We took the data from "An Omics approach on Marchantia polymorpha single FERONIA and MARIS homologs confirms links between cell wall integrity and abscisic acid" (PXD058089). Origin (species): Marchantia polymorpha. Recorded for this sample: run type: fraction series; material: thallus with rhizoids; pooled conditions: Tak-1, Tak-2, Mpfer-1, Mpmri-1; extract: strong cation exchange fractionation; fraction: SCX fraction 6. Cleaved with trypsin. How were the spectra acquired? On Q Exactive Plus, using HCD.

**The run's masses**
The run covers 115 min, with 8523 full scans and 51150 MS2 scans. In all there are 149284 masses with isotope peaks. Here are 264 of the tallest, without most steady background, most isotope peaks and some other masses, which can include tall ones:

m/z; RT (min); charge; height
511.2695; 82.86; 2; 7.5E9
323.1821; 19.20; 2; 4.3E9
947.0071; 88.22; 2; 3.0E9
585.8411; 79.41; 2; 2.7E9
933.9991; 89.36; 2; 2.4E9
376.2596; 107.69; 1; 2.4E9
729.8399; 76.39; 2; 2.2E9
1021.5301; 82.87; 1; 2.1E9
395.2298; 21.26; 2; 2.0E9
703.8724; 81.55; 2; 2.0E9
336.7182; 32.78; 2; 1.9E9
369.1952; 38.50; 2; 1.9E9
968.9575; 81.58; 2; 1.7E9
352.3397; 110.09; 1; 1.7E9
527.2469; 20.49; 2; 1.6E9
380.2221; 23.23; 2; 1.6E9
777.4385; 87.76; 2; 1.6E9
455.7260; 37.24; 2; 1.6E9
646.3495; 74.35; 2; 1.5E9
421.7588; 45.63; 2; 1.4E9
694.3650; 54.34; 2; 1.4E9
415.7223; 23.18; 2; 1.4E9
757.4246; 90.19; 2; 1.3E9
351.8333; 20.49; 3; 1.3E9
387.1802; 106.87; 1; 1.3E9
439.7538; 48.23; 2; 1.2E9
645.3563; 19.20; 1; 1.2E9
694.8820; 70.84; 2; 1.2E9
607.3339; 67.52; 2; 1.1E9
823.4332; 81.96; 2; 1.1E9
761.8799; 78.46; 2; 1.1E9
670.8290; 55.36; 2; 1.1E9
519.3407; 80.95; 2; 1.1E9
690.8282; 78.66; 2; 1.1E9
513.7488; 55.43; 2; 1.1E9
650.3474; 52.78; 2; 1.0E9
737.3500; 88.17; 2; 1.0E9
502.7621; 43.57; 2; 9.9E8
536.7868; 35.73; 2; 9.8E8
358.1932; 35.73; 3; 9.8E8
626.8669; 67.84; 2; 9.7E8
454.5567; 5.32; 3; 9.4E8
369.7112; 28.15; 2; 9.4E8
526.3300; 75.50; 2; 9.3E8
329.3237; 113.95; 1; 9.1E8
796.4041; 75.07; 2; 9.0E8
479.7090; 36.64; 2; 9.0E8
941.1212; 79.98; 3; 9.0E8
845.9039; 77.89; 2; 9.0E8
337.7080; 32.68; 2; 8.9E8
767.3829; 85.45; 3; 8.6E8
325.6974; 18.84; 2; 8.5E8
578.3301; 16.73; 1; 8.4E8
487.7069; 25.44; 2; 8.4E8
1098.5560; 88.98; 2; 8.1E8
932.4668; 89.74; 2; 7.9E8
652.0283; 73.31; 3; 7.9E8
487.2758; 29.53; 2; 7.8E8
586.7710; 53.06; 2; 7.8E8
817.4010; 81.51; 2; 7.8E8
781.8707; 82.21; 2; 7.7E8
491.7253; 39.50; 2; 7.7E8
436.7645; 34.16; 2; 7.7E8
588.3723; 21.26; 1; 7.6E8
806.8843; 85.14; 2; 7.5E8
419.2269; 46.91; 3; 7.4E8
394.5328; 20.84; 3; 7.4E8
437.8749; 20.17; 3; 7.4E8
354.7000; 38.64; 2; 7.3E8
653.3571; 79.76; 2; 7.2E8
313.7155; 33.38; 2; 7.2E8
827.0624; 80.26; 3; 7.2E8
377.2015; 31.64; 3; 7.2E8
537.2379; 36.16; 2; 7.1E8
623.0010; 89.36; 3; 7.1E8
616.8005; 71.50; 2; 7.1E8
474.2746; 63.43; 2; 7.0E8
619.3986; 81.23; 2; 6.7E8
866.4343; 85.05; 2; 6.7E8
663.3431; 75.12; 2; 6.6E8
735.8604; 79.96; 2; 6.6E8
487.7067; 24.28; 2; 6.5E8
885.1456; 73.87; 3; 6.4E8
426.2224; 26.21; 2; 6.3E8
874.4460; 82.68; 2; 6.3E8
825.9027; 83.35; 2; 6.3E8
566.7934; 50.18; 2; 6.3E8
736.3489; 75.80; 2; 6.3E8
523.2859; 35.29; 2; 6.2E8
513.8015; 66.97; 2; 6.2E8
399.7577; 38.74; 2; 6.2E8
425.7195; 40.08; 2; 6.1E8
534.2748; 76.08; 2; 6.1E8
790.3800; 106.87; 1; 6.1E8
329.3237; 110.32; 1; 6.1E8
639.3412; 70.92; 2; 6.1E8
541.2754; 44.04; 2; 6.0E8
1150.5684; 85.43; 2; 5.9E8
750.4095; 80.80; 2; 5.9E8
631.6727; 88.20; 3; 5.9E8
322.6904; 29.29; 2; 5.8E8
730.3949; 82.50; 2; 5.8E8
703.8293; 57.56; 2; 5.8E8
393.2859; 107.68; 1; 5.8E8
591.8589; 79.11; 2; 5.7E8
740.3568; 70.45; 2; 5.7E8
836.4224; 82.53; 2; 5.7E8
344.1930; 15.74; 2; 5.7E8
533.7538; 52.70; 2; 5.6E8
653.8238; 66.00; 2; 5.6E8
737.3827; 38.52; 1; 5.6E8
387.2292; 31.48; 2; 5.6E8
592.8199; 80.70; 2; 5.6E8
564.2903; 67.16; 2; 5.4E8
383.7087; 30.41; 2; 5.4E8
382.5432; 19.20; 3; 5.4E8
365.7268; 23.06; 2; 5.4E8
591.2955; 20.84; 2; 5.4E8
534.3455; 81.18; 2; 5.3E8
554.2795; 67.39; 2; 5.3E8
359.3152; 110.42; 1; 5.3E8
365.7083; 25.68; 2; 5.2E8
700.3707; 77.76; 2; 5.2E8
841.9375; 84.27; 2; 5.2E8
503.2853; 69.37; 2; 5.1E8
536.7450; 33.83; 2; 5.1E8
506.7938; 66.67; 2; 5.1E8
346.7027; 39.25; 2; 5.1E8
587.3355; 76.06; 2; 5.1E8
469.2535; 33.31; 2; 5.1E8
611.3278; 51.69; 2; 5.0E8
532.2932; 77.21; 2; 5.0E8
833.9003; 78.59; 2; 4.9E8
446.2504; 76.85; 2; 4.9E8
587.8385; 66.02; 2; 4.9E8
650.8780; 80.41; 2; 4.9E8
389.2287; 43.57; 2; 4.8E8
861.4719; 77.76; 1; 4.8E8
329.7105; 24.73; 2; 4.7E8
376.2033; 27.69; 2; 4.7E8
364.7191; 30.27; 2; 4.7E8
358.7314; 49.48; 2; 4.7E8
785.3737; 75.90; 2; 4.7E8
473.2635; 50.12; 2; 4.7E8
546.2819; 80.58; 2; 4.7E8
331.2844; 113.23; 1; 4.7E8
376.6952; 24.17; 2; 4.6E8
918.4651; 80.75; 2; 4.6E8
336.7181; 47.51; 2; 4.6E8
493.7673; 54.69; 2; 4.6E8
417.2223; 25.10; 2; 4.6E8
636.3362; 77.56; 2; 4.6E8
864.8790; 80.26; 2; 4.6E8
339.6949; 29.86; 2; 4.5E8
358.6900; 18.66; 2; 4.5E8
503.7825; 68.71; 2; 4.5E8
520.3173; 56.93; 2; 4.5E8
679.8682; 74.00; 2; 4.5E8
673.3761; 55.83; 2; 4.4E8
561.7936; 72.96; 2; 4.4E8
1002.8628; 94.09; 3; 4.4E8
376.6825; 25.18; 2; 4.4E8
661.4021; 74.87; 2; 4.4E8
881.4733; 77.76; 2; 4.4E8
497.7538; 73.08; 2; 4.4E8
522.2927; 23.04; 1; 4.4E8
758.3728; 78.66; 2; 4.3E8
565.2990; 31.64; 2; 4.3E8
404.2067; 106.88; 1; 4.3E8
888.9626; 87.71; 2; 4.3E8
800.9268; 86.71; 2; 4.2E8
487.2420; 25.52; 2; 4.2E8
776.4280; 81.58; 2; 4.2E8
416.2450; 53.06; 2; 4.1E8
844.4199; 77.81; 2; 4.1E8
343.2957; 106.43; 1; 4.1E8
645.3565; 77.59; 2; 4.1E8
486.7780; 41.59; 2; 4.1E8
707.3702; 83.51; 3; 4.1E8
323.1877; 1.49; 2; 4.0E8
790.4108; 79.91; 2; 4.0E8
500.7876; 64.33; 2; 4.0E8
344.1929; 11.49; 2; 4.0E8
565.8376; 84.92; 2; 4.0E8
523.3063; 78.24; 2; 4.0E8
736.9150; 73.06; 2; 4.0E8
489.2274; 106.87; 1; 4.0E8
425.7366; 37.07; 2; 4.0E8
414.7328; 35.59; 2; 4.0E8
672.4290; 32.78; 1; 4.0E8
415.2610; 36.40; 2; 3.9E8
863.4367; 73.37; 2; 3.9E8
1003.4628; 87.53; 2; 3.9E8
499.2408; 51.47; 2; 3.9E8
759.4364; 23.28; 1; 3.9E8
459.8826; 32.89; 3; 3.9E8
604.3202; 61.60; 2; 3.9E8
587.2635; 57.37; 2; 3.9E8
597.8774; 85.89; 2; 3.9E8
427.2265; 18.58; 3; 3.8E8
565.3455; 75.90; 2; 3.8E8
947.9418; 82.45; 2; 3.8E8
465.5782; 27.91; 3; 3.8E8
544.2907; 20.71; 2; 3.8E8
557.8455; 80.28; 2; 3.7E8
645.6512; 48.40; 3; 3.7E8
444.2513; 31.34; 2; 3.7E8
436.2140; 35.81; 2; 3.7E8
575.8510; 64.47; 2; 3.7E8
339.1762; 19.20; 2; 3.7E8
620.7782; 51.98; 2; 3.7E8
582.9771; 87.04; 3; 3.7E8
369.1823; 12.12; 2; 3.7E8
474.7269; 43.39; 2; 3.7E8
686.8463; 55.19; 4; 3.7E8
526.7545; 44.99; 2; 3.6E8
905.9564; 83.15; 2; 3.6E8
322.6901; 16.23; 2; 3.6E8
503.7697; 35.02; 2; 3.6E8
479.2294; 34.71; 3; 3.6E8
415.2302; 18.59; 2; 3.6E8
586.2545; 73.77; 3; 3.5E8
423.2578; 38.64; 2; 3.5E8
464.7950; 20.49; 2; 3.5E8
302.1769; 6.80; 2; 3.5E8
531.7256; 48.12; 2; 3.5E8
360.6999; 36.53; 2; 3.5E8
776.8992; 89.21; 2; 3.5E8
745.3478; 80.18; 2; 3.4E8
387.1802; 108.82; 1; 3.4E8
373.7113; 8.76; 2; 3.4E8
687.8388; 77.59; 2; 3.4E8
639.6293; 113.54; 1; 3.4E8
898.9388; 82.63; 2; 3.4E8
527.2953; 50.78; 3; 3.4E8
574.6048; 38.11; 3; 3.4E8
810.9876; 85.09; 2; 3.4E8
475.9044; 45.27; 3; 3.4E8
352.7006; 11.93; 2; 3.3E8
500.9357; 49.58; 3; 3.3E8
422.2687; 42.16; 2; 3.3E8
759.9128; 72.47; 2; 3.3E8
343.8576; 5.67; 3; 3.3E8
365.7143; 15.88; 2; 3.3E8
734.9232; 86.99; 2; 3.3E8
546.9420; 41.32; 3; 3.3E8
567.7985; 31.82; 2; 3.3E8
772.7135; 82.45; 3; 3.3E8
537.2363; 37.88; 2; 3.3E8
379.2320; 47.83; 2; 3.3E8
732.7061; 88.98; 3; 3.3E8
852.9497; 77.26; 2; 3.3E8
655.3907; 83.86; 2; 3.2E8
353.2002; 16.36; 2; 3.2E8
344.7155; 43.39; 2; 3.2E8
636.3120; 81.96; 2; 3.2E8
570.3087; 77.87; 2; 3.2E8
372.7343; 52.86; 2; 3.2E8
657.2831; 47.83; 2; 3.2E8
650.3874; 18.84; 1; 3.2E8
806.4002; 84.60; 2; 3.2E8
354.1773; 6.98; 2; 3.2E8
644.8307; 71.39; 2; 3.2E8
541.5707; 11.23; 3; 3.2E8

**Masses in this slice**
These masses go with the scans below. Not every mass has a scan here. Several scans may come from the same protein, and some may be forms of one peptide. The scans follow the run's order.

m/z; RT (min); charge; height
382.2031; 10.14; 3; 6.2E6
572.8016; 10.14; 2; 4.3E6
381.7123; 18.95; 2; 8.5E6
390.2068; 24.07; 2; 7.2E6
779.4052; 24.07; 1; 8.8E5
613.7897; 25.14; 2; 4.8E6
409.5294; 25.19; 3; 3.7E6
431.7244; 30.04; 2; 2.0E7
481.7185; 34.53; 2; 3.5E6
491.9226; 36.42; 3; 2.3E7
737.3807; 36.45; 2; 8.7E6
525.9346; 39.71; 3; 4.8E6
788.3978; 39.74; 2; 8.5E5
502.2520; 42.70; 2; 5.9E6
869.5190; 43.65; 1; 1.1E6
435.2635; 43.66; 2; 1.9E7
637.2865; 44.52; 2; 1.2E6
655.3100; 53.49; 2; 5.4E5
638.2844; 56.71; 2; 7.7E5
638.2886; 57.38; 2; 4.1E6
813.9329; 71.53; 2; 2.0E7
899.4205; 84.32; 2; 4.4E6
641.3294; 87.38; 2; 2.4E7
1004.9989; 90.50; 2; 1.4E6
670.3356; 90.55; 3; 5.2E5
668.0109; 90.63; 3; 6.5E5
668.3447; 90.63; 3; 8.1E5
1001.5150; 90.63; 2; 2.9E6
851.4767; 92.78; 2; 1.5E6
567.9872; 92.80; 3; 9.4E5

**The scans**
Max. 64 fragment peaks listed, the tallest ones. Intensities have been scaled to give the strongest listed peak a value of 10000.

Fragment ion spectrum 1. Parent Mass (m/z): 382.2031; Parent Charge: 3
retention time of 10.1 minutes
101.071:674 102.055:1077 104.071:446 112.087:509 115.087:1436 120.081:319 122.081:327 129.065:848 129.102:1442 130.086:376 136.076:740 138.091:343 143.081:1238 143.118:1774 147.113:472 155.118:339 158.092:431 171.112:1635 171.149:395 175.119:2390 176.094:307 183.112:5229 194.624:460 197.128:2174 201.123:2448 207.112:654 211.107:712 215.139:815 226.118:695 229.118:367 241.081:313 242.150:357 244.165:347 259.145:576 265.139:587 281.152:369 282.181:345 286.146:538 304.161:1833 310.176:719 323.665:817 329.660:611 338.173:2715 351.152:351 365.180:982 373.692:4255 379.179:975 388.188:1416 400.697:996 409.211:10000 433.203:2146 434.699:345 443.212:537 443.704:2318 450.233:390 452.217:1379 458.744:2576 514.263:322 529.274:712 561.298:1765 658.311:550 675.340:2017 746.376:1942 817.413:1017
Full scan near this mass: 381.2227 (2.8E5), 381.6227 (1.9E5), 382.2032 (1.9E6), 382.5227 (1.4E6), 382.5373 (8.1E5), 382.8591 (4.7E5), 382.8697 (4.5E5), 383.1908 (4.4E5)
Candidate peptides: {"EVVAANKEER": "secure"}
Assignments: 175.12 [y1], 304.16 [y2], 433.20 [y3], 561.30 [y4], 281.15 [y4++], 675.34 [y5], 338.17 [y5++], 746.38 [y6], 373.69 [y6++], 817.41 [y7], 409.21 [y7++], 458.74 [y8++], 229.12 [b2], 158.09 [y1-NH3], 658.31 [y5-NH3], 329.66 [y5-NH3++], 365.18 [y6-NH3++], 400.70 [y7-NH3++], 450.23 [y8-NH3++], 211.11 [b2-H2O], 310.18 [b3-H2O], 102.06 [a1], 201.12 [a2], 115.09 [int AA-CO], 143.08 [int AA], 143.12 [int VA-CO], 171.11 [int VA], 242.15 [int VAA], 112.09 [immonium R-NH3]

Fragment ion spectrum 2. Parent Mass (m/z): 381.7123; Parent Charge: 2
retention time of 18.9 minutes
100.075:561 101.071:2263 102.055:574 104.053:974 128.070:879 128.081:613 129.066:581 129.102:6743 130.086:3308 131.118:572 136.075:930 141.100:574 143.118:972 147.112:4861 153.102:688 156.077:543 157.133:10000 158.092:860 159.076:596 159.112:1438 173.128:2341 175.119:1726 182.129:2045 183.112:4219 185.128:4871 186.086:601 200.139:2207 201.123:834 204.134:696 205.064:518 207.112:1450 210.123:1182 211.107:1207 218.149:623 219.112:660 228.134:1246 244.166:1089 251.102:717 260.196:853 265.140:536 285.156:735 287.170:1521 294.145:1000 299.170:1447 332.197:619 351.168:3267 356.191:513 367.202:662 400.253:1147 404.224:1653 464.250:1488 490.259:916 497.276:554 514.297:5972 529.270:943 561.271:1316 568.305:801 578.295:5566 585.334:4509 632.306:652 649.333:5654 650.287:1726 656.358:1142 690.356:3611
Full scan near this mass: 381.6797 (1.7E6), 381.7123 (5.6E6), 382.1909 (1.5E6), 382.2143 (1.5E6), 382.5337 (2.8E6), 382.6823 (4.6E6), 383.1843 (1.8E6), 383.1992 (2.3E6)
Candidate peptides: {"LANLGM(ox)K": "secure"}
Assignments: 147.11 [y1], 294.15 [y2], 351.17 [y3], 464.25 [y4], 578.30 [y5], 649.33 [y6], 185.13 [b2], 299.17 [b3], 129.10 [y1-H2O], 130.09 [y1-NH3], 287.17 [y3-CH4SO], 400.25 [y4-CH4SO], 514.30 [y5-CH4SO], 561.27 [y5-NH3], 585.33 [y6-CH4SO], 632.31 [y6-NH3], 157.13 [a2], 285.16 [int NLG], 356.19 [int ANLG], 104.05 [immonium M]

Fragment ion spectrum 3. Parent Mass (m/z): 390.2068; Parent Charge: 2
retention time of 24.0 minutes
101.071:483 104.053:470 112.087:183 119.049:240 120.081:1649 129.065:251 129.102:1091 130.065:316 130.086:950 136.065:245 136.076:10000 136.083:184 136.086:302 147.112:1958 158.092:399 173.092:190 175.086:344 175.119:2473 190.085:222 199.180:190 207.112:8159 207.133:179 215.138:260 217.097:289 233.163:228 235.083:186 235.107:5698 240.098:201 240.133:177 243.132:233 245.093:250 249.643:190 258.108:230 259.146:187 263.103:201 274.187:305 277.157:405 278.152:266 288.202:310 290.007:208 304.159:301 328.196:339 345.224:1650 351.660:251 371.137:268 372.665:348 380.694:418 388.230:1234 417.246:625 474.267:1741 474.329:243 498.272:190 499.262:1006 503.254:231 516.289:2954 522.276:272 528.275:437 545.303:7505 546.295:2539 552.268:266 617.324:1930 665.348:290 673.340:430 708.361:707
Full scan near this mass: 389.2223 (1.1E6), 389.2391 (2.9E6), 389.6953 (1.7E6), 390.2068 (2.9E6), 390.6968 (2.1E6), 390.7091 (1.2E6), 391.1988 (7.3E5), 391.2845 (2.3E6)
Candidate peptides: {"AYAEGIR": "secure"}
Assignments: 175.12 [y1], 288.20 [y2], 345.22 [y3], 474.27 [y4], 545.30 [y5], 708.36 [y6], 235.11 [b2], 158.09 [y1-NH3], 328.20 [y3-NH3], 528.28 [y5-NH3], 217.10 [b2-H2O], 207.11 [a2], 278.15 [a3], 240.10 [int AEG-H2O], 258.11 [int AEG], 112.09 [immonium R-NH3], 136.08 [immonium Y]

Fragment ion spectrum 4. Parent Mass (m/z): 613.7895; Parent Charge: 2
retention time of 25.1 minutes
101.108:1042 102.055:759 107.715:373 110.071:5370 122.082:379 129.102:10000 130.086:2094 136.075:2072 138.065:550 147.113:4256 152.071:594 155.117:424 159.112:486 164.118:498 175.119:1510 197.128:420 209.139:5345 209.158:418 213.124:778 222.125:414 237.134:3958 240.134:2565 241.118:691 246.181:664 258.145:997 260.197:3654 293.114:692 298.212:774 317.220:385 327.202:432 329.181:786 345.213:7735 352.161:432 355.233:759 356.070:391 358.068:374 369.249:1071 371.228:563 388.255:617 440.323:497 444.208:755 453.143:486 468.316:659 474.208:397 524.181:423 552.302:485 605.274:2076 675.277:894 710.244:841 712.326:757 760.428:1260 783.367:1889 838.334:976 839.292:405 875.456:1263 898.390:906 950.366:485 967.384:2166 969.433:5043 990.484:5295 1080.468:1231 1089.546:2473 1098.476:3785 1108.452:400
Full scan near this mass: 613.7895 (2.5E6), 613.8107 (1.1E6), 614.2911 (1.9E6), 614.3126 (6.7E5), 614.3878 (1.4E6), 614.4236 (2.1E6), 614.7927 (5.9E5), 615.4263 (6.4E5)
Candidate peptides: {"KEADAC(cam)YEIK": "secure"}
Assignments: 147.11 [y1], 260.20 [y2], 552.30 [y4], 712.33 [y5], 783.37 [y6], 898.39 [y7], 969.43 [y8], 1098.48 [y9], 258.15 [b2], 329.18 [b3], 444.21 [b4], 675.28 [b6], 838.33 [b7], 967.38 [b8], 1080.47 [b9], 129.10 [y1-H2O], 130.09 [y1-NH3], 371.23 [y3-H2O], 240.13 [b2-H2O], 241.12 [b2-NH3], 101.11 [a1], 605.27 [prec-NH3++], 453.14 [int C(cam)YE], 524.18 [int AC(cam)YE], 102.06 [immonium E], 136.08 [immonium Y]

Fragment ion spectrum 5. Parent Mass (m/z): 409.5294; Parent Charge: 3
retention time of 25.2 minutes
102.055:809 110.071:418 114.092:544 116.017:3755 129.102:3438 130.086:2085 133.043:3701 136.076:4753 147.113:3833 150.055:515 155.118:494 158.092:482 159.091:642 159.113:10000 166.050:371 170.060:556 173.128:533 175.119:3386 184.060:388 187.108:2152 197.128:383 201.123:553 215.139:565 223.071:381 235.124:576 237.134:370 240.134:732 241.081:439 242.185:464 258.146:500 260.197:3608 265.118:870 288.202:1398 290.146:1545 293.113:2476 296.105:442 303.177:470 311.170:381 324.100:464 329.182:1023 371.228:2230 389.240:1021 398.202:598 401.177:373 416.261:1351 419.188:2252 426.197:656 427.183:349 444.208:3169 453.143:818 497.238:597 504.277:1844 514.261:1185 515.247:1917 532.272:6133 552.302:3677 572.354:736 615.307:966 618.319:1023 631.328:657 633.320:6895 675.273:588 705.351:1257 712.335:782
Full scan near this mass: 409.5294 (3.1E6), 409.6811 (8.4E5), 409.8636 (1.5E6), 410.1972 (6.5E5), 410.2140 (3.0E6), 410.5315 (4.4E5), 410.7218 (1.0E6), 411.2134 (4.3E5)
The same neutral mass as scan 4, in a different charge state and at about the same time. Shared peaks include that scan's b2, b3, b4, b6, y1, y2, y4 and y5.
Candidate peptides: {"KEADAC(cam)YEIK": "secure"}
Assignments: 147.11 [y1], 260.20 [y2], 389.24 [y3], 552.30 [y4], 712.34 [y5], 258.15 [b2], 329.18 [b3], 444.21 [b4], 515.25 [b5], 675.27 [b6], 129.10 [y1-H2O], 130.09 [y1-NH3], 242.19 [y2-H2O], 371.23 [y3-H2O], 240.13 [b2-H2O], 311.17 [b3-H2O], 426.20 [b4-H2O], 427.18 [b4-NH3], 497.24 [b5-H2O], 453.14 [int C(cam)YE], 102.06 [immonium E], 133.04 [immonium C(cam)], 136.08 [immonium Y]

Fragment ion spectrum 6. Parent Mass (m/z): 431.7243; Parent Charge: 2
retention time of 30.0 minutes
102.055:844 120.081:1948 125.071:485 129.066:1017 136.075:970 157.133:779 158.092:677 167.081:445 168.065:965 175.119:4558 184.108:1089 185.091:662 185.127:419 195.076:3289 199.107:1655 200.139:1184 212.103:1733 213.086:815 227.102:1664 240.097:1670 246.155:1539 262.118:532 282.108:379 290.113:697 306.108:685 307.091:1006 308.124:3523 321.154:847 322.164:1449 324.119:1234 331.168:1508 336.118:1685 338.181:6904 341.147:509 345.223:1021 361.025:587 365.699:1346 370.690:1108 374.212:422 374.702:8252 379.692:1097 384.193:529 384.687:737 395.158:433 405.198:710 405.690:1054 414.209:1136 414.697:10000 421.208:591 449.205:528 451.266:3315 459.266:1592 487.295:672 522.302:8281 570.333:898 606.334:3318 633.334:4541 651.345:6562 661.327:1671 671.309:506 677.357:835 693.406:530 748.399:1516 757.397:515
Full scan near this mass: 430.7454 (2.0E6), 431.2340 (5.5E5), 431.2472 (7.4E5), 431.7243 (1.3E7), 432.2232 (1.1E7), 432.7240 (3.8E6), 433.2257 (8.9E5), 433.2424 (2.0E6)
Candidate peptides: {"NPEALYR": "secure"}
Assignments: 175.12 [y1], 338.18 [y2], 451.27 [y3], 522.30 [y4], 651.35 [y5], 748.40 [y6], 374.70 [y6++], 212.10 [b2], 341.15 [b3], 158.09 [y1-NH3], 321.15 [y2-NH3], 633.33 [y5-H2O], 365.70 [y6-H2O++], 195.08 [b2-NH3], 324.12 [b3-NH3], 395.16 [b4-NH3], 671.31 [b6-NH3], 184.11 [a2], 157.13 [int AL-CO], 185.13 [int AL], 199.11 [int PE-CO], 227.10 [int PE], 102.06 [immonium E], 136.08 [immonium Y]

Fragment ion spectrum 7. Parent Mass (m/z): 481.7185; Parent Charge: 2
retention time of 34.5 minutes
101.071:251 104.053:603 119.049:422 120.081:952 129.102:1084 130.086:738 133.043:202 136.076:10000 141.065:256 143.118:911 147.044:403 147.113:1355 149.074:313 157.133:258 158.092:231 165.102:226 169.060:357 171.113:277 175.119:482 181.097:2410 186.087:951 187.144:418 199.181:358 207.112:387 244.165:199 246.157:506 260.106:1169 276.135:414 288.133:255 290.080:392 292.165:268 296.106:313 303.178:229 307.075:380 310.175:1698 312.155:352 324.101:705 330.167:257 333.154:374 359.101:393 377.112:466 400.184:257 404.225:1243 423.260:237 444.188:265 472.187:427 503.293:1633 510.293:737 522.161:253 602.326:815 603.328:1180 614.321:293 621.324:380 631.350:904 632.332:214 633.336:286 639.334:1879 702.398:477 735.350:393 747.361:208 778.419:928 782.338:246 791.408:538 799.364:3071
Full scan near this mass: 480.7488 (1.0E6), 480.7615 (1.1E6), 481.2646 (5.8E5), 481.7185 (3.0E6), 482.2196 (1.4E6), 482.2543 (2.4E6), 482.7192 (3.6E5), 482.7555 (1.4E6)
Candidate peptides: {"YC(cam)ESIYK": "secure"}
Assignments: 147.11 [y1], 310.18 [y2], 423.26 [y3], 510.29 [y4], 639.33 [y5], 799.36 [y6], 400.18 [y6++], 324.10 [b2], 129.10 [y1-H2O], 130.09 [y1-NH3], 292.17 [y2-H2O], 621.32 [y5-H2O], 782.34 [y6-NH3], 522.16 [b4-H2O], 296.11 [a2], 290.08 [int C(cam)E], 312.16 [int ESI-H2O], 330.17 [int ESI], 359.10 [int C(cam)ES-H2O], 377.11 [int C(cam)ES], 133.04 [immonium C(cam)], 136.08 [immonium Y]

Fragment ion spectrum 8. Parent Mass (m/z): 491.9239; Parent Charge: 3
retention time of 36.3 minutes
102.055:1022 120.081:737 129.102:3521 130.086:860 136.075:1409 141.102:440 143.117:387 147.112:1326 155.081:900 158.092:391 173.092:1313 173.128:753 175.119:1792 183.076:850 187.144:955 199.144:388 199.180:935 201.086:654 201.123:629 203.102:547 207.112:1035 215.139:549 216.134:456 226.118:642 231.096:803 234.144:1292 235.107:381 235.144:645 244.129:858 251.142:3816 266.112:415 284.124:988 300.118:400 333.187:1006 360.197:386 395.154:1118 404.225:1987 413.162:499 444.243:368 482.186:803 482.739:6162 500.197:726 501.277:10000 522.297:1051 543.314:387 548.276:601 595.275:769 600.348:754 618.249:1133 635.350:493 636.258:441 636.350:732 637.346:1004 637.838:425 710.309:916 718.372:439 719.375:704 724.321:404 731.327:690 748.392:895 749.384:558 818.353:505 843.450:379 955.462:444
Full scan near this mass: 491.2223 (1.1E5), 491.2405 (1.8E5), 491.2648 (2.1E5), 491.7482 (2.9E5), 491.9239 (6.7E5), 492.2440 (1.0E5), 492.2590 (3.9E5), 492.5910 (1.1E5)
Candidate peptides: {"EATESLDKVPAGTR": "secure"}
Assignments: 175.12 [y1], 333.19 [y3], 404.23 [y4], 501.28 [y5], 251.14 [y5++], 600.35 [y6], 522.30 [y10++], 637.35 [y12++], 201.09 [b2], 158.09 [y1-NH3], 183.08 [b2-H2O], 284.12 [b3-H2O], 413.16 [b4-H2O], 500.20 [b5-H2O], 955.46 [b9-H2O], 102.06 [a1], 173.09 [a2], 173.13 [int SL-CO], 201.12 [int SL], 203.10 [int TE-CO], 216.13 [int DK-CO], 226.12 [int PAG], 231.10 [int TE], 244.13 [int DK], 444.24 [int SLDK]

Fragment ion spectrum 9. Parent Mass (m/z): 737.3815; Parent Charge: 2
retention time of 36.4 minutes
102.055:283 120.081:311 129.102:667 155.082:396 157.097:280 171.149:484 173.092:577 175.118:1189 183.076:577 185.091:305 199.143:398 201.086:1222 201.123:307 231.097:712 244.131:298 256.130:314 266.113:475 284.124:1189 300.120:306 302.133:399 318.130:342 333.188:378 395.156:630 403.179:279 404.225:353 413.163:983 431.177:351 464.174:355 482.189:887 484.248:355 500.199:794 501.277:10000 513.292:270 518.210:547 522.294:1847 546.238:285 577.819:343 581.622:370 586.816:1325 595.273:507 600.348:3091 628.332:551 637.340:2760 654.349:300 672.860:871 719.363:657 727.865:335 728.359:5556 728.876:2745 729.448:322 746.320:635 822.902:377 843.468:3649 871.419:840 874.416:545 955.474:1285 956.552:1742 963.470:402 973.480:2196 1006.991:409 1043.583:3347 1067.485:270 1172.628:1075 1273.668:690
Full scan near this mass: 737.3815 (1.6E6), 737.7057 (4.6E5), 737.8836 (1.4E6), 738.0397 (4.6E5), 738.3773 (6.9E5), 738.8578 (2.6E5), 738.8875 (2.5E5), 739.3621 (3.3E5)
Same neutral mass as scan 8, at another charge and at about the same time. Recurring here: that scan's b2, y1, y3, y4, y5, y6, y10++ and y12++.
Candidate peptides: {"EATESLDKVPAGTR": "secure"}
Assignments: 175.12 [y1], 333.19 [y3], 404.23 [y4], 501.28 [y5], 600.35 [y6], 843.47 [y8], 956.55 [y9], 1043.58 [y10], 522.29 [y10++], 1172.63 [y11], 586.82 [y11++], 1273.67 [y12], 637.34 [y12++], 672.86 [y13++], 201.09 [b2], 302.13 [b3], 431.18 [b4], 518.21 [b5], 746.32 [b7], 874.42 [b8], 973.48 [b9], 484.25 [y5-NH3], 513.29 [y10-H2O++], 628.33 [y12-H2O++], 183.08 [b2-H2O], 284.12 [b3-H2O], 413.16 [b4-H2O], 500.20 [b5-H2O], 955.47 [b9-H2O], 102.06 [a1], 173.09 [a2], 403.18 [a4], 201.12 [int SL], 231.10 [int TE], 244.13 [int DK], 300.12 [int TES-H2O], 318.13 [int TES]

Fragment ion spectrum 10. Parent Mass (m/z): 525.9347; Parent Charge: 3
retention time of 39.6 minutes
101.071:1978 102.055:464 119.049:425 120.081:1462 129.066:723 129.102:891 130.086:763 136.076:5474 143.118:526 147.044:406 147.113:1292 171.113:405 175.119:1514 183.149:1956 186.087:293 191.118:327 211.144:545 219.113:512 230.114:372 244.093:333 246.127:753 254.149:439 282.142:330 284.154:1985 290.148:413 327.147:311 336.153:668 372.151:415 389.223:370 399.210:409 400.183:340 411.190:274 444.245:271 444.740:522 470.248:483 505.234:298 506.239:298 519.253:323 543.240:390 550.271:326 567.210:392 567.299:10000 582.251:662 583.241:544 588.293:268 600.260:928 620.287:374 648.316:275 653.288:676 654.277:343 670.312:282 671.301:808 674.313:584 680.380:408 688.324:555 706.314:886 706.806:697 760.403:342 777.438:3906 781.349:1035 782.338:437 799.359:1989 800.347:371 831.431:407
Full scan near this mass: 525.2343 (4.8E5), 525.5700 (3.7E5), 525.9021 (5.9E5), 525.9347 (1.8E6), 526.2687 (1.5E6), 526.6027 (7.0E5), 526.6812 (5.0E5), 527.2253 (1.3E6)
Candidate peptides: {"QGLEDGAQPLPASHR": "secure"}
Assignments: 175.12 [y1], 399.21 [y3], 470.25 [y4], 567.30 [y5], 284.15 [y5++], 680.38 [y6], 777.44 [y7], 389.22 [y7++], 186.09 [b2], 543.24 [b5], 600.26 [b6], 671.30 [b7], 799.36 [b8], 550.27 [y5-NH3], 760.40 [y7-NH3], 444.25 [y8-H2O++], 444.74 [y8-NH3++], 282.14 [b3-NH3], 411.19 [b4-NH3], 582.25 [b6-H2O], 583.24 [b6-NH3], 653.29 [b7-H2O], 654.28 [b7-NH3], 781.35 [b8-H2O], 782.34 [b8-NH3], 101.07 [a1], 129.07 [int GA], 143.12 [int GL-CO], 171.11 [int GL], 183.15 [int PL-CO], 211.14 [int PL], 244.09 [int DGA], 372.15 [int DGAQ], 102.06 [immonium E]

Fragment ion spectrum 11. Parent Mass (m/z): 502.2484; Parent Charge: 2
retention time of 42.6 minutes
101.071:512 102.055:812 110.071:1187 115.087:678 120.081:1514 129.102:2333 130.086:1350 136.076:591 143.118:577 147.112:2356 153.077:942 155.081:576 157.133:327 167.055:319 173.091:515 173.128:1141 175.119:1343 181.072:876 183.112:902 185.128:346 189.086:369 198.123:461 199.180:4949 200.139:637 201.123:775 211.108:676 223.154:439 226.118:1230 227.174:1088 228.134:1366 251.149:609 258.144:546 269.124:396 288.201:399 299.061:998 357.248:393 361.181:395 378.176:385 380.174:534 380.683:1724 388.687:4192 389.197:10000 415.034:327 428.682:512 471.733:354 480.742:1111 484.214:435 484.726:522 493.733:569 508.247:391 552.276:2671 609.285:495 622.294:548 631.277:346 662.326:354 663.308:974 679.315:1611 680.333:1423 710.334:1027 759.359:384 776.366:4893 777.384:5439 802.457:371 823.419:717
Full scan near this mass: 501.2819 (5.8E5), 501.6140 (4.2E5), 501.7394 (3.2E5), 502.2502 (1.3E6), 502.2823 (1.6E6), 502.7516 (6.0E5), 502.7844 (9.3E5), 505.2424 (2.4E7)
Candidate peptides: {"INPGNFADR": "probable"}
Assignments: 175.12 [y1], 361.18 [y3], 508.25 [y4], 622.29 [y5], 679.32 [y6], 776.37 [y7], 388.69 [y7++], 228.13 [b2], 380.17 [y7-NH3++], 211.11 [b2-NH3], 200.14 [a2], 493.73 [prec-NH3++], 269.12 [int NPG], 120.08 [immonium F]

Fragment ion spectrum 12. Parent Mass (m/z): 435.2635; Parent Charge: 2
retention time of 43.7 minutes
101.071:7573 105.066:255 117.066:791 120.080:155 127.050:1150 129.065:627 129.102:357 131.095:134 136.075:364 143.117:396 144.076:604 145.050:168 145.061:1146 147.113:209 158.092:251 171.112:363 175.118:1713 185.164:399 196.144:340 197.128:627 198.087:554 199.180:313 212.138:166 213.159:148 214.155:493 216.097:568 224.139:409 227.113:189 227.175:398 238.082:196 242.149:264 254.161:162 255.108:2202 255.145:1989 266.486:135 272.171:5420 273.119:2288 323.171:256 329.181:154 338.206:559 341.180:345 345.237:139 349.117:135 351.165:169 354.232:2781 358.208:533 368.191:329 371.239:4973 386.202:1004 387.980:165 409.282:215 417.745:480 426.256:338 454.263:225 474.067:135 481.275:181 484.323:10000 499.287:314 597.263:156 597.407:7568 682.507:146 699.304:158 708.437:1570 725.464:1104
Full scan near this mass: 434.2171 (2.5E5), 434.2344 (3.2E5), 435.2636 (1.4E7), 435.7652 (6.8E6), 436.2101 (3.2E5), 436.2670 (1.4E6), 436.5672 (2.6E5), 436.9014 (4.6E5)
Candidate peptides: {"GSQLLVPR": "secure"}
Assignments: 175.12 [y1], 272.17 [y2], 371.24 [y3], 484.32 [y4], 597.41 [y5], 725.46 [y6], 145.06 [b2], 273.12 [b3], 386.20 [b4], 499.29 [b5], 158.09 [y1-NH3], 254.16 [y2-H2O], 255.15 [y2-NH3], 708.44 [y6-NH3], 127.05 [b2-H2O], 255.11 [b3-H2O], 368.19 [b4-H2O], 481.28 [b5-H2O], 117.07 [a2], 358.21 [a4], 426.26 [prec-H2O++], 185.16 [int LV-CO], 197.13 [int VP], 198.09 [int SQ-H2O], 199.18 [int LL-CO], 213.16 [int LV], 214.16 [int QL-CO], 216.10 [int SQ], 227.18 [int LL], 242.15 [int QL], 329.18 [int SQL], 101.07 [immonium Q]

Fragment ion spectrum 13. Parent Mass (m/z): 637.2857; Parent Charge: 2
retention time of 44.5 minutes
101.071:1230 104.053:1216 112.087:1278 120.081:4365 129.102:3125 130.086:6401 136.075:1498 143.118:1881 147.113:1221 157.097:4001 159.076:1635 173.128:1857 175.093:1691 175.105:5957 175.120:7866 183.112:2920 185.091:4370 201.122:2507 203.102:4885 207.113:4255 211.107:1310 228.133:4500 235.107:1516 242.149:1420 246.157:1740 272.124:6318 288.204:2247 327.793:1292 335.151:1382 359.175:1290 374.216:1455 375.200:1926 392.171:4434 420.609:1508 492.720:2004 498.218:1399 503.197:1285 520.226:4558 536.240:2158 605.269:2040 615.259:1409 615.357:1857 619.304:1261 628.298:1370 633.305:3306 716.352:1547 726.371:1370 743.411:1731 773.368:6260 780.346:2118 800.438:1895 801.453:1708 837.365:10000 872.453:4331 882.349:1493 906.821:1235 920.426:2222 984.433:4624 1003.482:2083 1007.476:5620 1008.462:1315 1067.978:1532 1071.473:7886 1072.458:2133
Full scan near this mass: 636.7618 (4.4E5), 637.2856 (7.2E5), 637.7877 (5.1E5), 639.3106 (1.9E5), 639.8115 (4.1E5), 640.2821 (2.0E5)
Candidate peptides: {"TTSFGM(ox)LQGC(cam)R": "secure"}
Assignments: 175.12 [y1], 335.15 [y2], 392.17 [y3], 520.23 [y4], 633.31 [y5], 780.35 [y6], 837.37 [y7], 984.43 [y8], 492.72 [y8++], 1071.47 [y9], 536.24 [y9++], 203.10 [b2], 503.20 [y4-NH3], 716.35 [y6-CH4SO], 773.37 [y7-CH4SO], 1007.48 [y9-CH4SO], 185.09 [b2-H2O], 272.12 [b3-H2O], 175.11 [a2], 207.11 [int SF-CO], 235.11 [int SF], 242.15 [int LQ], 101.07 [immonium Q], 104.05 [immonium M], 112.09 [immonium R-NH3], 120.08 [immonium F]

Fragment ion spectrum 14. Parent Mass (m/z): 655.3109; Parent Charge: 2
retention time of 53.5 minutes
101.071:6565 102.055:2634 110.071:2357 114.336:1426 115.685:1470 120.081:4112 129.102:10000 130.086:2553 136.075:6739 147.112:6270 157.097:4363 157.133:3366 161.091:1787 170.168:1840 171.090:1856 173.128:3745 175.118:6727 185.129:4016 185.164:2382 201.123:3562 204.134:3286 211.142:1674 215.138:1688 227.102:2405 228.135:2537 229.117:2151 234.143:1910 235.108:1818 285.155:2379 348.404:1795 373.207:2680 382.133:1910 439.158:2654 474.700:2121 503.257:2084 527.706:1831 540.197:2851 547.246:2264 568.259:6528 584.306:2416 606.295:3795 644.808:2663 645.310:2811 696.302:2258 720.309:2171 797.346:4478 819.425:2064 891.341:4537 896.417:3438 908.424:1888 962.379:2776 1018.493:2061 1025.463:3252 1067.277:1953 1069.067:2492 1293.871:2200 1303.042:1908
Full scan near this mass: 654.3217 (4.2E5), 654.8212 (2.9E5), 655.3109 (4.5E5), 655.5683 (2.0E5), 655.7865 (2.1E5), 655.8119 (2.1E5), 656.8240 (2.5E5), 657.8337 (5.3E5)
Candidate peptides: {"GVQEVTEWM(ox)SK": "secure"}
Assignments: 147.11 [y1], 234.14 [y2], 696.30 [y5], 797.35 [y6], 896.42 [y7], 1025.46 [y8], 157.10 [b2], 285.16 [b3], 130.09 [y1-NH3], 503.26 [y4-CH4SO], 568.26 [y9-H2O++], 129.10 [a2], 101.07 [immonium Q], 102.06 [immonium E]

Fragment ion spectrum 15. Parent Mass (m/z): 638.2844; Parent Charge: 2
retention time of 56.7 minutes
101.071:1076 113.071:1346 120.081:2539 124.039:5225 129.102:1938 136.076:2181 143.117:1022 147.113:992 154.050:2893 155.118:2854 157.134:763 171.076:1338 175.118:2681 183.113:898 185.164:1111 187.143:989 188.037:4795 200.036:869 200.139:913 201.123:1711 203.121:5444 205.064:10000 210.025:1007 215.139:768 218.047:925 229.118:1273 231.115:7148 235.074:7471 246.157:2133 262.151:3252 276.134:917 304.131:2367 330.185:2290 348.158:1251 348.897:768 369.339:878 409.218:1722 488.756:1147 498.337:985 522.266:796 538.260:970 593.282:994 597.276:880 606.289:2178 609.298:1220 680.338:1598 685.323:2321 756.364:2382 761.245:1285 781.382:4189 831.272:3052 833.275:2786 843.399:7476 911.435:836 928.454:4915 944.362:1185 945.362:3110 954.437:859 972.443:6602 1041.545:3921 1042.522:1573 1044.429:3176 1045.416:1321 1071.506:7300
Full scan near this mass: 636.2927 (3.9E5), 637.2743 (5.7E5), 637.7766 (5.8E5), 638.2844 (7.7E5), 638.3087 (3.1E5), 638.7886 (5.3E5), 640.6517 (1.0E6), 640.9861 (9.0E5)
Candidate peptides: {"GM(ox)VESAFEYAR": "secure"}
Assignments: 175.12 [y1], 246.16 [y2], 409.22 [y3], 538.26 [y4], 685.32 [y5], 756.36 [y6], 843.40 [y7], 972.44 [y8], 1071.51 [y9], 205.06 [b2], 304.13 [b3], 954.44 [y8-H2O], 276.13 [a3], 606.29 [prec-CH4SO++], 120.08 [immonium F], 136.08 [immonium Y]

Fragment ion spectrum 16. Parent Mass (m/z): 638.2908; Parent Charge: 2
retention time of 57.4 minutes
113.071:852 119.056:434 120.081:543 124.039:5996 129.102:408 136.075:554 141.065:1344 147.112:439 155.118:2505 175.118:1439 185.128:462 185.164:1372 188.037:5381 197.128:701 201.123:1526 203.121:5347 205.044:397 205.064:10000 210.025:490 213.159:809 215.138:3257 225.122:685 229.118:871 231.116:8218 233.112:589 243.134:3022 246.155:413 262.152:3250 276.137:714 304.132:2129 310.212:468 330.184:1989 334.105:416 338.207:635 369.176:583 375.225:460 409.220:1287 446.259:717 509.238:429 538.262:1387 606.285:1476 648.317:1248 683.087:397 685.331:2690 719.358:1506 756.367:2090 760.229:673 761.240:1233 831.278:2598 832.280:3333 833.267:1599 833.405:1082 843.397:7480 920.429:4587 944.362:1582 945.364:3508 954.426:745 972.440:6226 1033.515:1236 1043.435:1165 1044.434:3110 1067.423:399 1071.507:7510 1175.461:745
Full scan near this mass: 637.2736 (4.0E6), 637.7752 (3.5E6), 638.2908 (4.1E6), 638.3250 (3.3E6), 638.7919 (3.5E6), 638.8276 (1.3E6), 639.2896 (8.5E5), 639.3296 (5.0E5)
Same precursor as scan 15. The peaks in common include that scan's y2, y3, y4, y5, y6, y7, y8 and y9.
Candidate peptides: {"GM(ox)VESAFEYAR": "probable"}
Assignments: 175.12 [y1], 246.16 [y2], 409.22 [y3], 538.26 [y4], 685.33 [y5], 756.37 [y6], 843.40 [y7], 972.44 [y8], 1071.51 [y9], 205.06 [b2], 304.13 [b3], 954.43 [y8-H2O], 141.07 [b2-CH4SO], 369.18 [b4-CH4SO], 276.14 [a3], 606.29 [prec-CH4SO++], 120.08 [immonium F], 136.08 [immonium Y]

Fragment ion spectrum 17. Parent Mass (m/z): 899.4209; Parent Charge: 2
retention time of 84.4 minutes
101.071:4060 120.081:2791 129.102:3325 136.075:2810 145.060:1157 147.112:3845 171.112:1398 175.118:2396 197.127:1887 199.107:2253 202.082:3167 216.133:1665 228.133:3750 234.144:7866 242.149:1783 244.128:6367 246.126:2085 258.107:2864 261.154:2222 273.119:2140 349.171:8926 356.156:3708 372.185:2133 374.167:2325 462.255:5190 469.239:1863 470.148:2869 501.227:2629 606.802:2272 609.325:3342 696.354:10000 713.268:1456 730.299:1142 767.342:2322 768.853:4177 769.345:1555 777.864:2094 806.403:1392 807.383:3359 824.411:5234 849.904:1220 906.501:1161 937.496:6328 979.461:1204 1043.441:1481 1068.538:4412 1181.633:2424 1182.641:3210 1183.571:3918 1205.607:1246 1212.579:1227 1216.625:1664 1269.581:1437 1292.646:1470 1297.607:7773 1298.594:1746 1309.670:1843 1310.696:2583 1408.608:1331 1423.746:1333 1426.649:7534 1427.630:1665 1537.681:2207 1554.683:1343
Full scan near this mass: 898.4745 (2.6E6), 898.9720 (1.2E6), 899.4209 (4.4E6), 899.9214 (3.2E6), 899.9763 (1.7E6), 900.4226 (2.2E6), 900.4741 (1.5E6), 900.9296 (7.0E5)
Candidate peptides: {"SGVQENDMLQSFIDSK": "secure"}
Assignments: 147.11 [y1], 234.14 [y2], 349.17 [y3], 462.26 [y4], 609.33 [y5], 696.35 [y6], 824.41 [y7], 937.50 [y8], 1068.54 [y9], 1183.57 [y10], 1297.61 [y11], 1426.65 [y12], 777.86 [y13++], 145.06 [b2], 244.13 [b3], 372.19 [b4], 501.23 [b5], 730.30 [b7], 129.10 [y1-H2O], 806.40 [y7-H2O], 807.38 [y7-NH3], 1537.68 [y13-NH3], 768.85 [y13-H2O++], 769.35 [y13-NH3++], 713.27 [b7-NH3], 216.13 [a3], 228.13 [int VQ], 242.15 [int LQ], 258.11 [int QE], 101.07 [immonium Q], 120.08 [immonium F]

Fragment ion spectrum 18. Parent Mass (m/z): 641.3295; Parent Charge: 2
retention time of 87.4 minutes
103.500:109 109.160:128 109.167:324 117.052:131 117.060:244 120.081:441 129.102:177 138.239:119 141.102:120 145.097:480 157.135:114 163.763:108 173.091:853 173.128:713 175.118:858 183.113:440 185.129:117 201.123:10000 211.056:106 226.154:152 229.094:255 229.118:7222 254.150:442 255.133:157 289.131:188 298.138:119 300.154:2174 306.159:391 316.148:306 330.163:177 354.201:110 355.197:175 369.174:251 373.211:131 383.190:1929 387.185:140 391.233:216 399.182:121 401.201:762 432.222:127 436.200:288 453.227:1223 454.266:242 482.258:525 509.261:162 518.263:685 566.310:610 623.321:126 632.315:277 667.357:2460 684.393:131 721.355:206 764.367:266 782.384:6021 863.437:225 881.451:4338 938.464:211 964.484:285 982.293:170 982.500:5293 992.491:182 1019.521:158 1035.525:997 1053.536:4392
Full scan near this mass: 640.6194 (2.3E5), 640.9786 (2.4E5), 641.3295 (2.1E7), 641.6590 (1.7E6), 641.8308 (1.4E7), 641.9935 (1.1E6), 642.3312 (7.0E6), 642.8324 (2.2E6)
Candidate peptides: {"DLATVDTIFMR": "secure"}
Assignments: 175.12 [y1], 306.16 [y2], 453.23 [y3], 566.31 [y4], 667.36 [y5], 782.38 [y6], 881.45 [y7], 982.50 [y8], 1053.54 [y9], 229.12 [b2], 300.15 [b3], 401.20 [b4], 289.13 [y2-NH3], 436.20 [y3-NH3], 764.37 [y6-H2O], 863.44 [y7-H2O], 432.22 [y7-H2O++], 964.48 [y8-H2O], 1035.53 [y9-H2O], 518.26 [y9-H2O++], 383.19 [b4-H2O], 482.26 [b5-H2O], 201.12 [a2], 632.32 [prec-H2O++], 145.10 [int AT-CO], 157.14 [int LA-CO], 173.09 [int AT], 185.13 [int LA], 298.14 [int TVD-H2O], 316.15 [int TVD], 330.16 [int DTI], 387.19 [int ATVD], 120.08 [immonium F]

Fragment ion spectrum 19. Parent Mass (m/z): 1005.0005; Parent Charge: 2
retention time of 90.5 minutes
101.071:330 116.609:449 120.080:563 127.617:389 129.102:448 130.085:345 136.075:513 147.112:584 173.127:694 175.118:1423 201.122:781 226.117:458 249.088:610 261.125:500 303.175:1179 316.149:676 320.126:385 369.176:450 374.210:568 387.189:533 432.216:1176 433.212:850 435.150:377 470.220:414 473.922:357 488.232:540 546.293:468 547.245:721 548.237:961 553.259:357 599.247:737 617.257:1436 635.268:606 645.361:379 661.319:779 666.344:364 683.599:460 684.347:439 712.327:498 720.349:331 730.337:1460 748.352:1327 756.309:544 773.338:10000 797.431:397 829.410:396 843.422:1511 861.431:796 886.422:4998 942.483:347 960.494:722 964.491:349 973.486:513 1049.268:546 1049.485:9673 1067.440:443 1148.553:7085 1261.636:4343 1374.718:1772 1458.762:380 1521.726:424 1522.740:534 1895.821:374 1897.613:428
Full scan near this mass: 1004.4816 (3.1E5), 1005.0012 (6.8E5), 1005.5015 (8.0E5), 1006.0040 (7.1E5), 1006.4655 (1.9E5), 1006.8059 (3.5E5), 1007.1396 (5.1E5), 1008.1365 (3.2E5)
Candidate peptides: {"SLDATM(ox)LLVYLPEDEQR": "secure"}
Assignments: 175.12 [y1], 303.18 [y2], 432.22 [y3], 547.25 [y4], 773.34 [y6], 886.42 [y7], 1049.49 [y8], 1148.55 [y9], 1261.64 [y10], 1374.72 [y11], 201.12 [b2], 316.15 [b3], 387.19 [b4], 488.23 [b5], 635.27 [b6], 748.35 [b7], 861.43 [b8], 960.49 [b9], 756.31 [y6-NH3], 369.18 [b4-H2O], 470.22 [b5-H2O], 617.26 [b6-H2O], 730.34 [b7-H2O], 797.43 [b8-CH4SO], 843.42 [b8-H2O], 942.48 [b9-H2O], 173.13 [a2], 249.09 [int TM(ox)], 261.13 [int M(ox)L], 320.13 [int ATM(ox)], 374.21 [int M(ox)LL], 433.21 [int ATM(ox)L], 435.15 [int DATM(ox)], 101.07 [immonium Q], 136.08 [immonium Y]

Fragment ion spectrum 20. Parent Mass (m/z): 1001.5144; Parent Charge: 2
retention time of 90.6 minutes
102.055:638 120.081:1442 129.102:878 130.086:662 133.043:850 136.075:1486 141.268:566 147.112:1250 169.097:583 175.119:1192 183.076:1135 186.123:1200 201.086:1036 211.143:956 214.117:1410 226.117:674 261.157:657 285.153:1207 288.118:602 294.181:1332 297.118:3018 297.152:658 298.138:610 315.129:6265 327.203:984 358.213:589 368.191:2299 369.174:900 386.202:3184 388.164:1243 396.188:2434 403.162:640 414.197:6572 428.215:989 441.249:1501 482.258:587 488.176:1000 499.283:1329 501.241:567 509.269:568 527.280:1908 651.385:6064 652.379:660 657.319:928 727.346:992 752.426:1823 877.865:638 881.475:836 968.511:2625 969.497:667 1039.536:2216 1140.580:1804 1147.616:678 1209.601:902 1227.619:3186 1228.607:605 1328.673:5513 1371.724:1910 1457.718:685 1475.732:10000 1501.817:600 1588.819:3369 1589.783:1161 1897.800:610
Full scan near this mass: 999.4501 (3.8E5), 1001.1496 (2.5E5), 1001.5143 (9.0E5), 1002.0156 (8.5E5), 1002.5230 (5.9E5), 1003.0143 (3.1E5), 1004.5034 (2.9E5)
Candidate peptides: {"EANVIFTSTASETPLFFK": "secure"}
Assignments: 147.11 [y1], 294.18 [y2], 441.25 [y3], 651.39 [y5], 752.43 [y6], 881.48 [y7], 968.51 [y8], 1039.54 [y9], 1140.58 [y10], 1227.62 [y11], 1328.67 [y12], 1475.73 [y13], 1588.82 [y14], 201.09 [b2], 315.13 [b3], 414.20 [b4], 527.28 [b5], 129.10 [y1-H2O], 130.09 [y1-NH3], 1209.60 [y11-H2O], 1457.72 [y13-H2O], 183.08 [b2-H2O], 297.12 [b3-H2O], 396.19 [b4-H2O], 509.27 [b5-H2O], 657.32 [b6-NH3], 102.06 [a1], 386.20 [a4], 499.28 [a5], 186.12 [int NV-CO], 211.14 [int PL], 214.12 [int NV], 261.16 [int IF], 285.15 [int ANV], 288.12 [int ASE], 327.20 [int NVI], 358.21 [int PLF], 120.08 [immonium F]

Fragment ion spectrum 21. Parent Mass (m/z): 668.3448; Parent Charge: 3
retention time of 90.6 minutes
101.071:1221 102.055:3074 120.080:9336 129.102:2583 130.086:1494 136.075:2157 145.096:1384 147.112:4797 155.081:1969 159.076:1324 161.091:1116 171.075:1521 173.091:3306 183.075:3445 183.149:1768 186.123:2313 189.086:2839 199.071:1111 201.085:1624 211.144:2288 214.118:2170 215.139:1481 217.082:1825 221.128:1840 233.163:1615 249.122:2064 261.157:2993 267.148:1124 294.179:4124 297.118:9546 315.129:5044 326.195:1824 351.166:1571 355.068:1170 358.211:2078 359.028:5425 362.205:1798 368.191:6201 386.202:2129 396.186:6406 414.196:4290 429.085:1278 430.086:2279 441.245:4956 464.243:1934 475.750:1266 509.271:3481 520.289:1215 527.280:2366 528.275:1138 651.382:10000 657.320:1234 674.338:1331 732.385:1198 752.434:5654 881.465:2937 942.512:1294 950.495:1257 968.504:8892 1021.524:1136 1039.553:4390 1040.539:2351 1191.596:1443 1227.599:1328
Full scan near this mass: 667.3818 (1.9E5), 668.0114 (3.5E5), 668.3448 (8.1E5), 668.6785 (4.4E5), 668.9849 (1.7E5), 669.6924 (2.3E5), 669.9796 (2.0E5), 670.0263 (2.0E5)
Candidate peptides: {"EANVIFTSTASETPLFFK via the M+1 peak": "secure"}
Assignments: 147.11 [y1], 294.18 [y2], 441.25 [y3], 221.13 [y3++], 651.38 [y5], 326.20 [y5++], 752.43 [y6], 881.47 [y7], 968.50 [y8], 1039.55 [y9], 201.09 [b2], 315.13 [b3], 414.20 [b4], 527.28 [b5], 674.34 [b6], 129.10 [y1-H2O], 130.09 [y1-NH3], 950.50 [y8-H2O], 475.75 [y8-H2O++], 1021.52 [y9-H2O], 183.08 [b2-H2O], 297.12 [b3-H2O], 396.19 [b4-H2O], 509.27 [b5-H2O], 657.32 [b6-NH3], 102.06 [a1], 173.09 [a2], 386.20 [a4], 159.08 [int AS], 161.09 [int TS-CO], 171.08 [int TS-H2O], 183.15 [int PL-CO], 186.12 [int NV-CO], 189.09 [int TS], 199.07 [int SE-H2O], 211.14 [int PL], 214.12 [int NV], 217.08 [int SE], 233.16 [int IF-CO], 249.12 [int FT], 261.16 [int IF], 358.21 [int PLF], 362.21 [int IFT], 120.08 [immonium F]

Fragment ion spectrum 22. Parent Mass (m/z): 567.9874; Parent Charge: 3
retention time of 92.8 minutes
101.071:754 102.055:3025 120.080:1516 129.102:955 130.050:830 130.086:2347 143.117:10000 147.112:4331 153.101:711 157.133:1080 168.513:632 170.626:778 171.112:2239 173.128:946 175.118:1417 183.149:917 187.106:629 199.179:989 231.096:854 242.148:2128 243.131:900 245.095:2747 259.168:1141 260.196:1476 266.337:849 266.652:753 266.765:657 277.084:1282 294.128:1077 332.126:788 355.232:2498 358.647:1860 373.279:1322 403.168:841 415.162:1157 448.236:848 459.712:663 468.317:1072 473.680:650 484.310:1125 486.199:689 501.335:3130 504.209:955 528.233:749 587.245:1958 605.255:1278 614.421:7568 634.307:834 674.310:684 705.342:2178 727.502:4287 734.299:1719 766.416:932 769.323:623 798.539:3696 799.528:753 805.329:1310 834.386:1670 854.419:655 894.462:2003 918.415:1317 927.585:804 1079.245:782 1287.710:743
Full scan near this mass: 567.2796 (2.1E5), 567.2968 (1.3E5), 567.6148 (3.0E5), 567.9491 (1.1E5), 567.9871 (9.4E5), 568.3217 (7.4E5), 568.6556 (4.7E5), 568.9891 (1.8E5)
Candidate peptides: {"GIPM(ox)STATEALIQLIK": "secure"}
Assignments: 147.11 [y1], 260.20 [y2], 373.28 [y3], 501.34 [y4], 614.42 [y5], 727.50 [y6], 798.54 [y7], 927.59 [y8], 766.42 [y14++], 171.11 [b2], 674.31 [b7], 129.10 [y1-H2O], 130.09 [y1-NH3], 484.31 [y4-NH3], 153.10 [b2-H2O], 143.12 [a2], 231.10 [int TE], 242.15 [int IQ], 245.10 [int PM(ox)], 332.13 [int PM(ox)S], 355.23 [int LIQ], 468.32 [int LIQL], 504.21 [int PM(ox)STA], 605.26 [int PM(ox)STAT], 101.07 [immonium Q], 102.06 [immonium E]

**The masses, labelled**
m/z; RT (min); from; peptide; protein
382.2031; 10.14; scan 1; EVVAANKEER; Glutamyl-tRNA reductase (A0A176VZK7)
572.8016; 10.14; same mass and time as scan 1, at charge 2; EVVAANKEER; Glutamyl-tRNA reductase (A0A176VZK7)
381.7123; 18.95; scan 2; LANLGM(ox)K; 4-hydroxy-3-methylbut-2-en-1-yl diphosphate synthase (ferredoxin), chloroplastic (A0A176WGN2)
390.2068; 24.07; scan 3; AYAEGIR; Glutamyl-tRNA reductase (A0A176VZK7)
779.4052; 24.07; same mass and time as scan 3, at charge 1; AYAEGIR; Glutamyl-tRNA reductase (A0A176VZK7)
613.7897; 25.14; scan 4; KEADAC(cam)YEIK; 4-hydroxy-3-methylbut-2-en-1-yl diphosphate synthase (ferredoxin), chloroplastic (A0A176WGN2)
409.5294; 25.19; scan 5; KEADAC(cam)YEIK; 4-hydroxy-3-methylbut-2-en-1-yl diphosphate synthase (ferredoxin), chloroplastic (A0A176WGN2)
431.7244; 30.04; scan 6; NPEALYR; 4-hydroxy-3-methylbut-2-en-1-yl diphosphate synthase (ferredoxin), chloroplastic (A0A176WGN2)
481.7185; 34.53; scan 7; YC(cam)ESIYK; 4-hydroxy-3-methylbut-2-en-1-yl diphosphate synthase (ferredoxin), chloroplastic (A0A176WGN2)
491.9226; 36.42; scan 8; EATESLDKVPAGTR; 4-hydroxy-3-methylbut-2-en-1-yl diphosphate synthase (ferredoxin), chloroplastic (A0A176WGN2)
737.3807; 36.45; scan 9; EATESLDKVPAGTR; 4-hydroxy-3-methylbut-2-en-1-yl diphosphate synthase (ferredoxin), chloroplastic (A0A176WGN2)
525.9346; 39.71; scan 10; QGLEDGAQPLPASHR; Glutamyl-tRNA reductase (A0A176VZK7)
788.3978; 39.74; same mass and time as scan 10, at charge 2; QGLEDGAQPLPASHR; Glutamyl-tRNA reductase (A0A176VZK7)
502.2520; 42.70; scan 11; INPGNFADR; 4-hydroxy-3-methylbut-2-en-1-yl diphosphate synthase (ferredoxin), chloroplastic (A0A176WGN2)
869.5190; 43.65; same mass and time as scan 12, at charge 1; GSQLLVPR; 4-hydroxy-3-methylbut-2-en-1-yl diphosphate synthase (ferredoxin), chloroplastic (A0A176WGN2)
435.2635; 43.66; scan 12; GSQLLVPR; 4-hydroxy-3-methylbut-2-en-1-yl diphosphate synthase (ferredoxin), chloroplastic (A0A176WGN2)
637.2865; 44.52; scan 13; TTSFGM(ox)LQGC(cam)R; 4-hydroxy-3-methylbut-2-en-1-yl diphosphate synthase (ferredoxin), chloroplastic (A0A176WGN2)
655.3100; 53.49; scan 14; GVQEVTEWM(ox)SK; Glutamyl-tRNA reductase (A0A176VZK7)
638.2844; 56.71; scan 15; GM(ox)VESAFEYAR; 4-hydroxy-3-methylbut-2-en-1-yl diphosphate synthase (ferredoxin), chloroplastic (A0A176WGN2)
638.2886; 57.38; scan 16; GM(ox)VESAFEYAR; 4-hydroxy-3-methylbut-2-en-1-yl diphosphate synthase (ferredoxin), chloroplastic (A0A176WGN2)
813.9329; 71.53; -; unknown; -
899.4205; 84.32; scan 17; SGVQENDMLQSFIDSK; sterol 14alpha-demethylase (A0A176VPB2)
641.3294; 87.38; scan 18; DLATVDTIFMR; 4-hydroxy-3-methylbut-2-en-1-yl diphosphate synthase (ferredoxin), chloroplastic (A0A176WGN2)
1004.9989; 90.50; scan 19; SLDATM(ox)LLVYLPEDEQR; 4-hydroxy-3-methylbut-2-en-1-yl diphosphate synthase (ferredoxin), chloroplastic (A0A176WGN2)
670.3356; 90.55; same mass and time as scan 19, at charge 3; SLDATM(ox)LLVYLPEDEQR; 4-hydroxy-3-methylbut-2-en-1-yl diphosphate synthase (ferredoxin), chloroplastic (A0A176WGN2)
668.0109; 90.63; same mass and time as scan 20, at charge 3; EANVIFTSTASETPLFFK; Glutamyl-tRNA reductase (A0A176VZK7)
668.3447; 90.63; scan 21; EANVIFTSTASETPLFFK via the M+1 peak; Glutamyl-tRNA reductase (A0A176VZK7)
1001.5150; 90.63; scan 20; EANVIFTSTASETPLFFK; Glutamyl-tRNA reductase (A0A176VZK7)
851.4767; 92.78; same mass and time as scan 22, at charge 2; GIPM(ox)STATEALIQLIK; 4-hydroxy-3-methylbut-2-en-1-yl diphosphate synthase (ferredoxin), chloroplastic (A0A176WGN2)
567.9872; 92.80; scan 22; GIPM(ox)STATEALIQLIK; 4-hydroxy-3-methylbut-2-en-1-yl diphosphate synthase (ferredoxin), chloroplastic (A0A176WGN2)

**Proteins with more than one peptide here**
- Scans 1, 3, 10, 14, 20 and 21: 5 peptides of Glutamyl-tRNA reductase (AXG93_2145s1320, A0A176VZK7). These scans cover residues 69-83, 172-182, 354-371, 419-428 and 464-470 of its 558 residues.
- Scans 2, 4, 5, 6, 7, 8, 9, 11, 12, 13, 15, 16, 18, 19 and 22: 12 peptides of 4-hydroxy-3-methylbut-2-en-1-yl diphosphate synthase (ferredoxin), chloroplastic (AXG93_4874s1380, A0A176WGN2). These scans cover residues 75-82, 85-91, 152-161, 196-204, 266-276, 369-375, 435-441, 455-465, 512-525, 544-560, 632-642 and 722-737 of its 750 residues.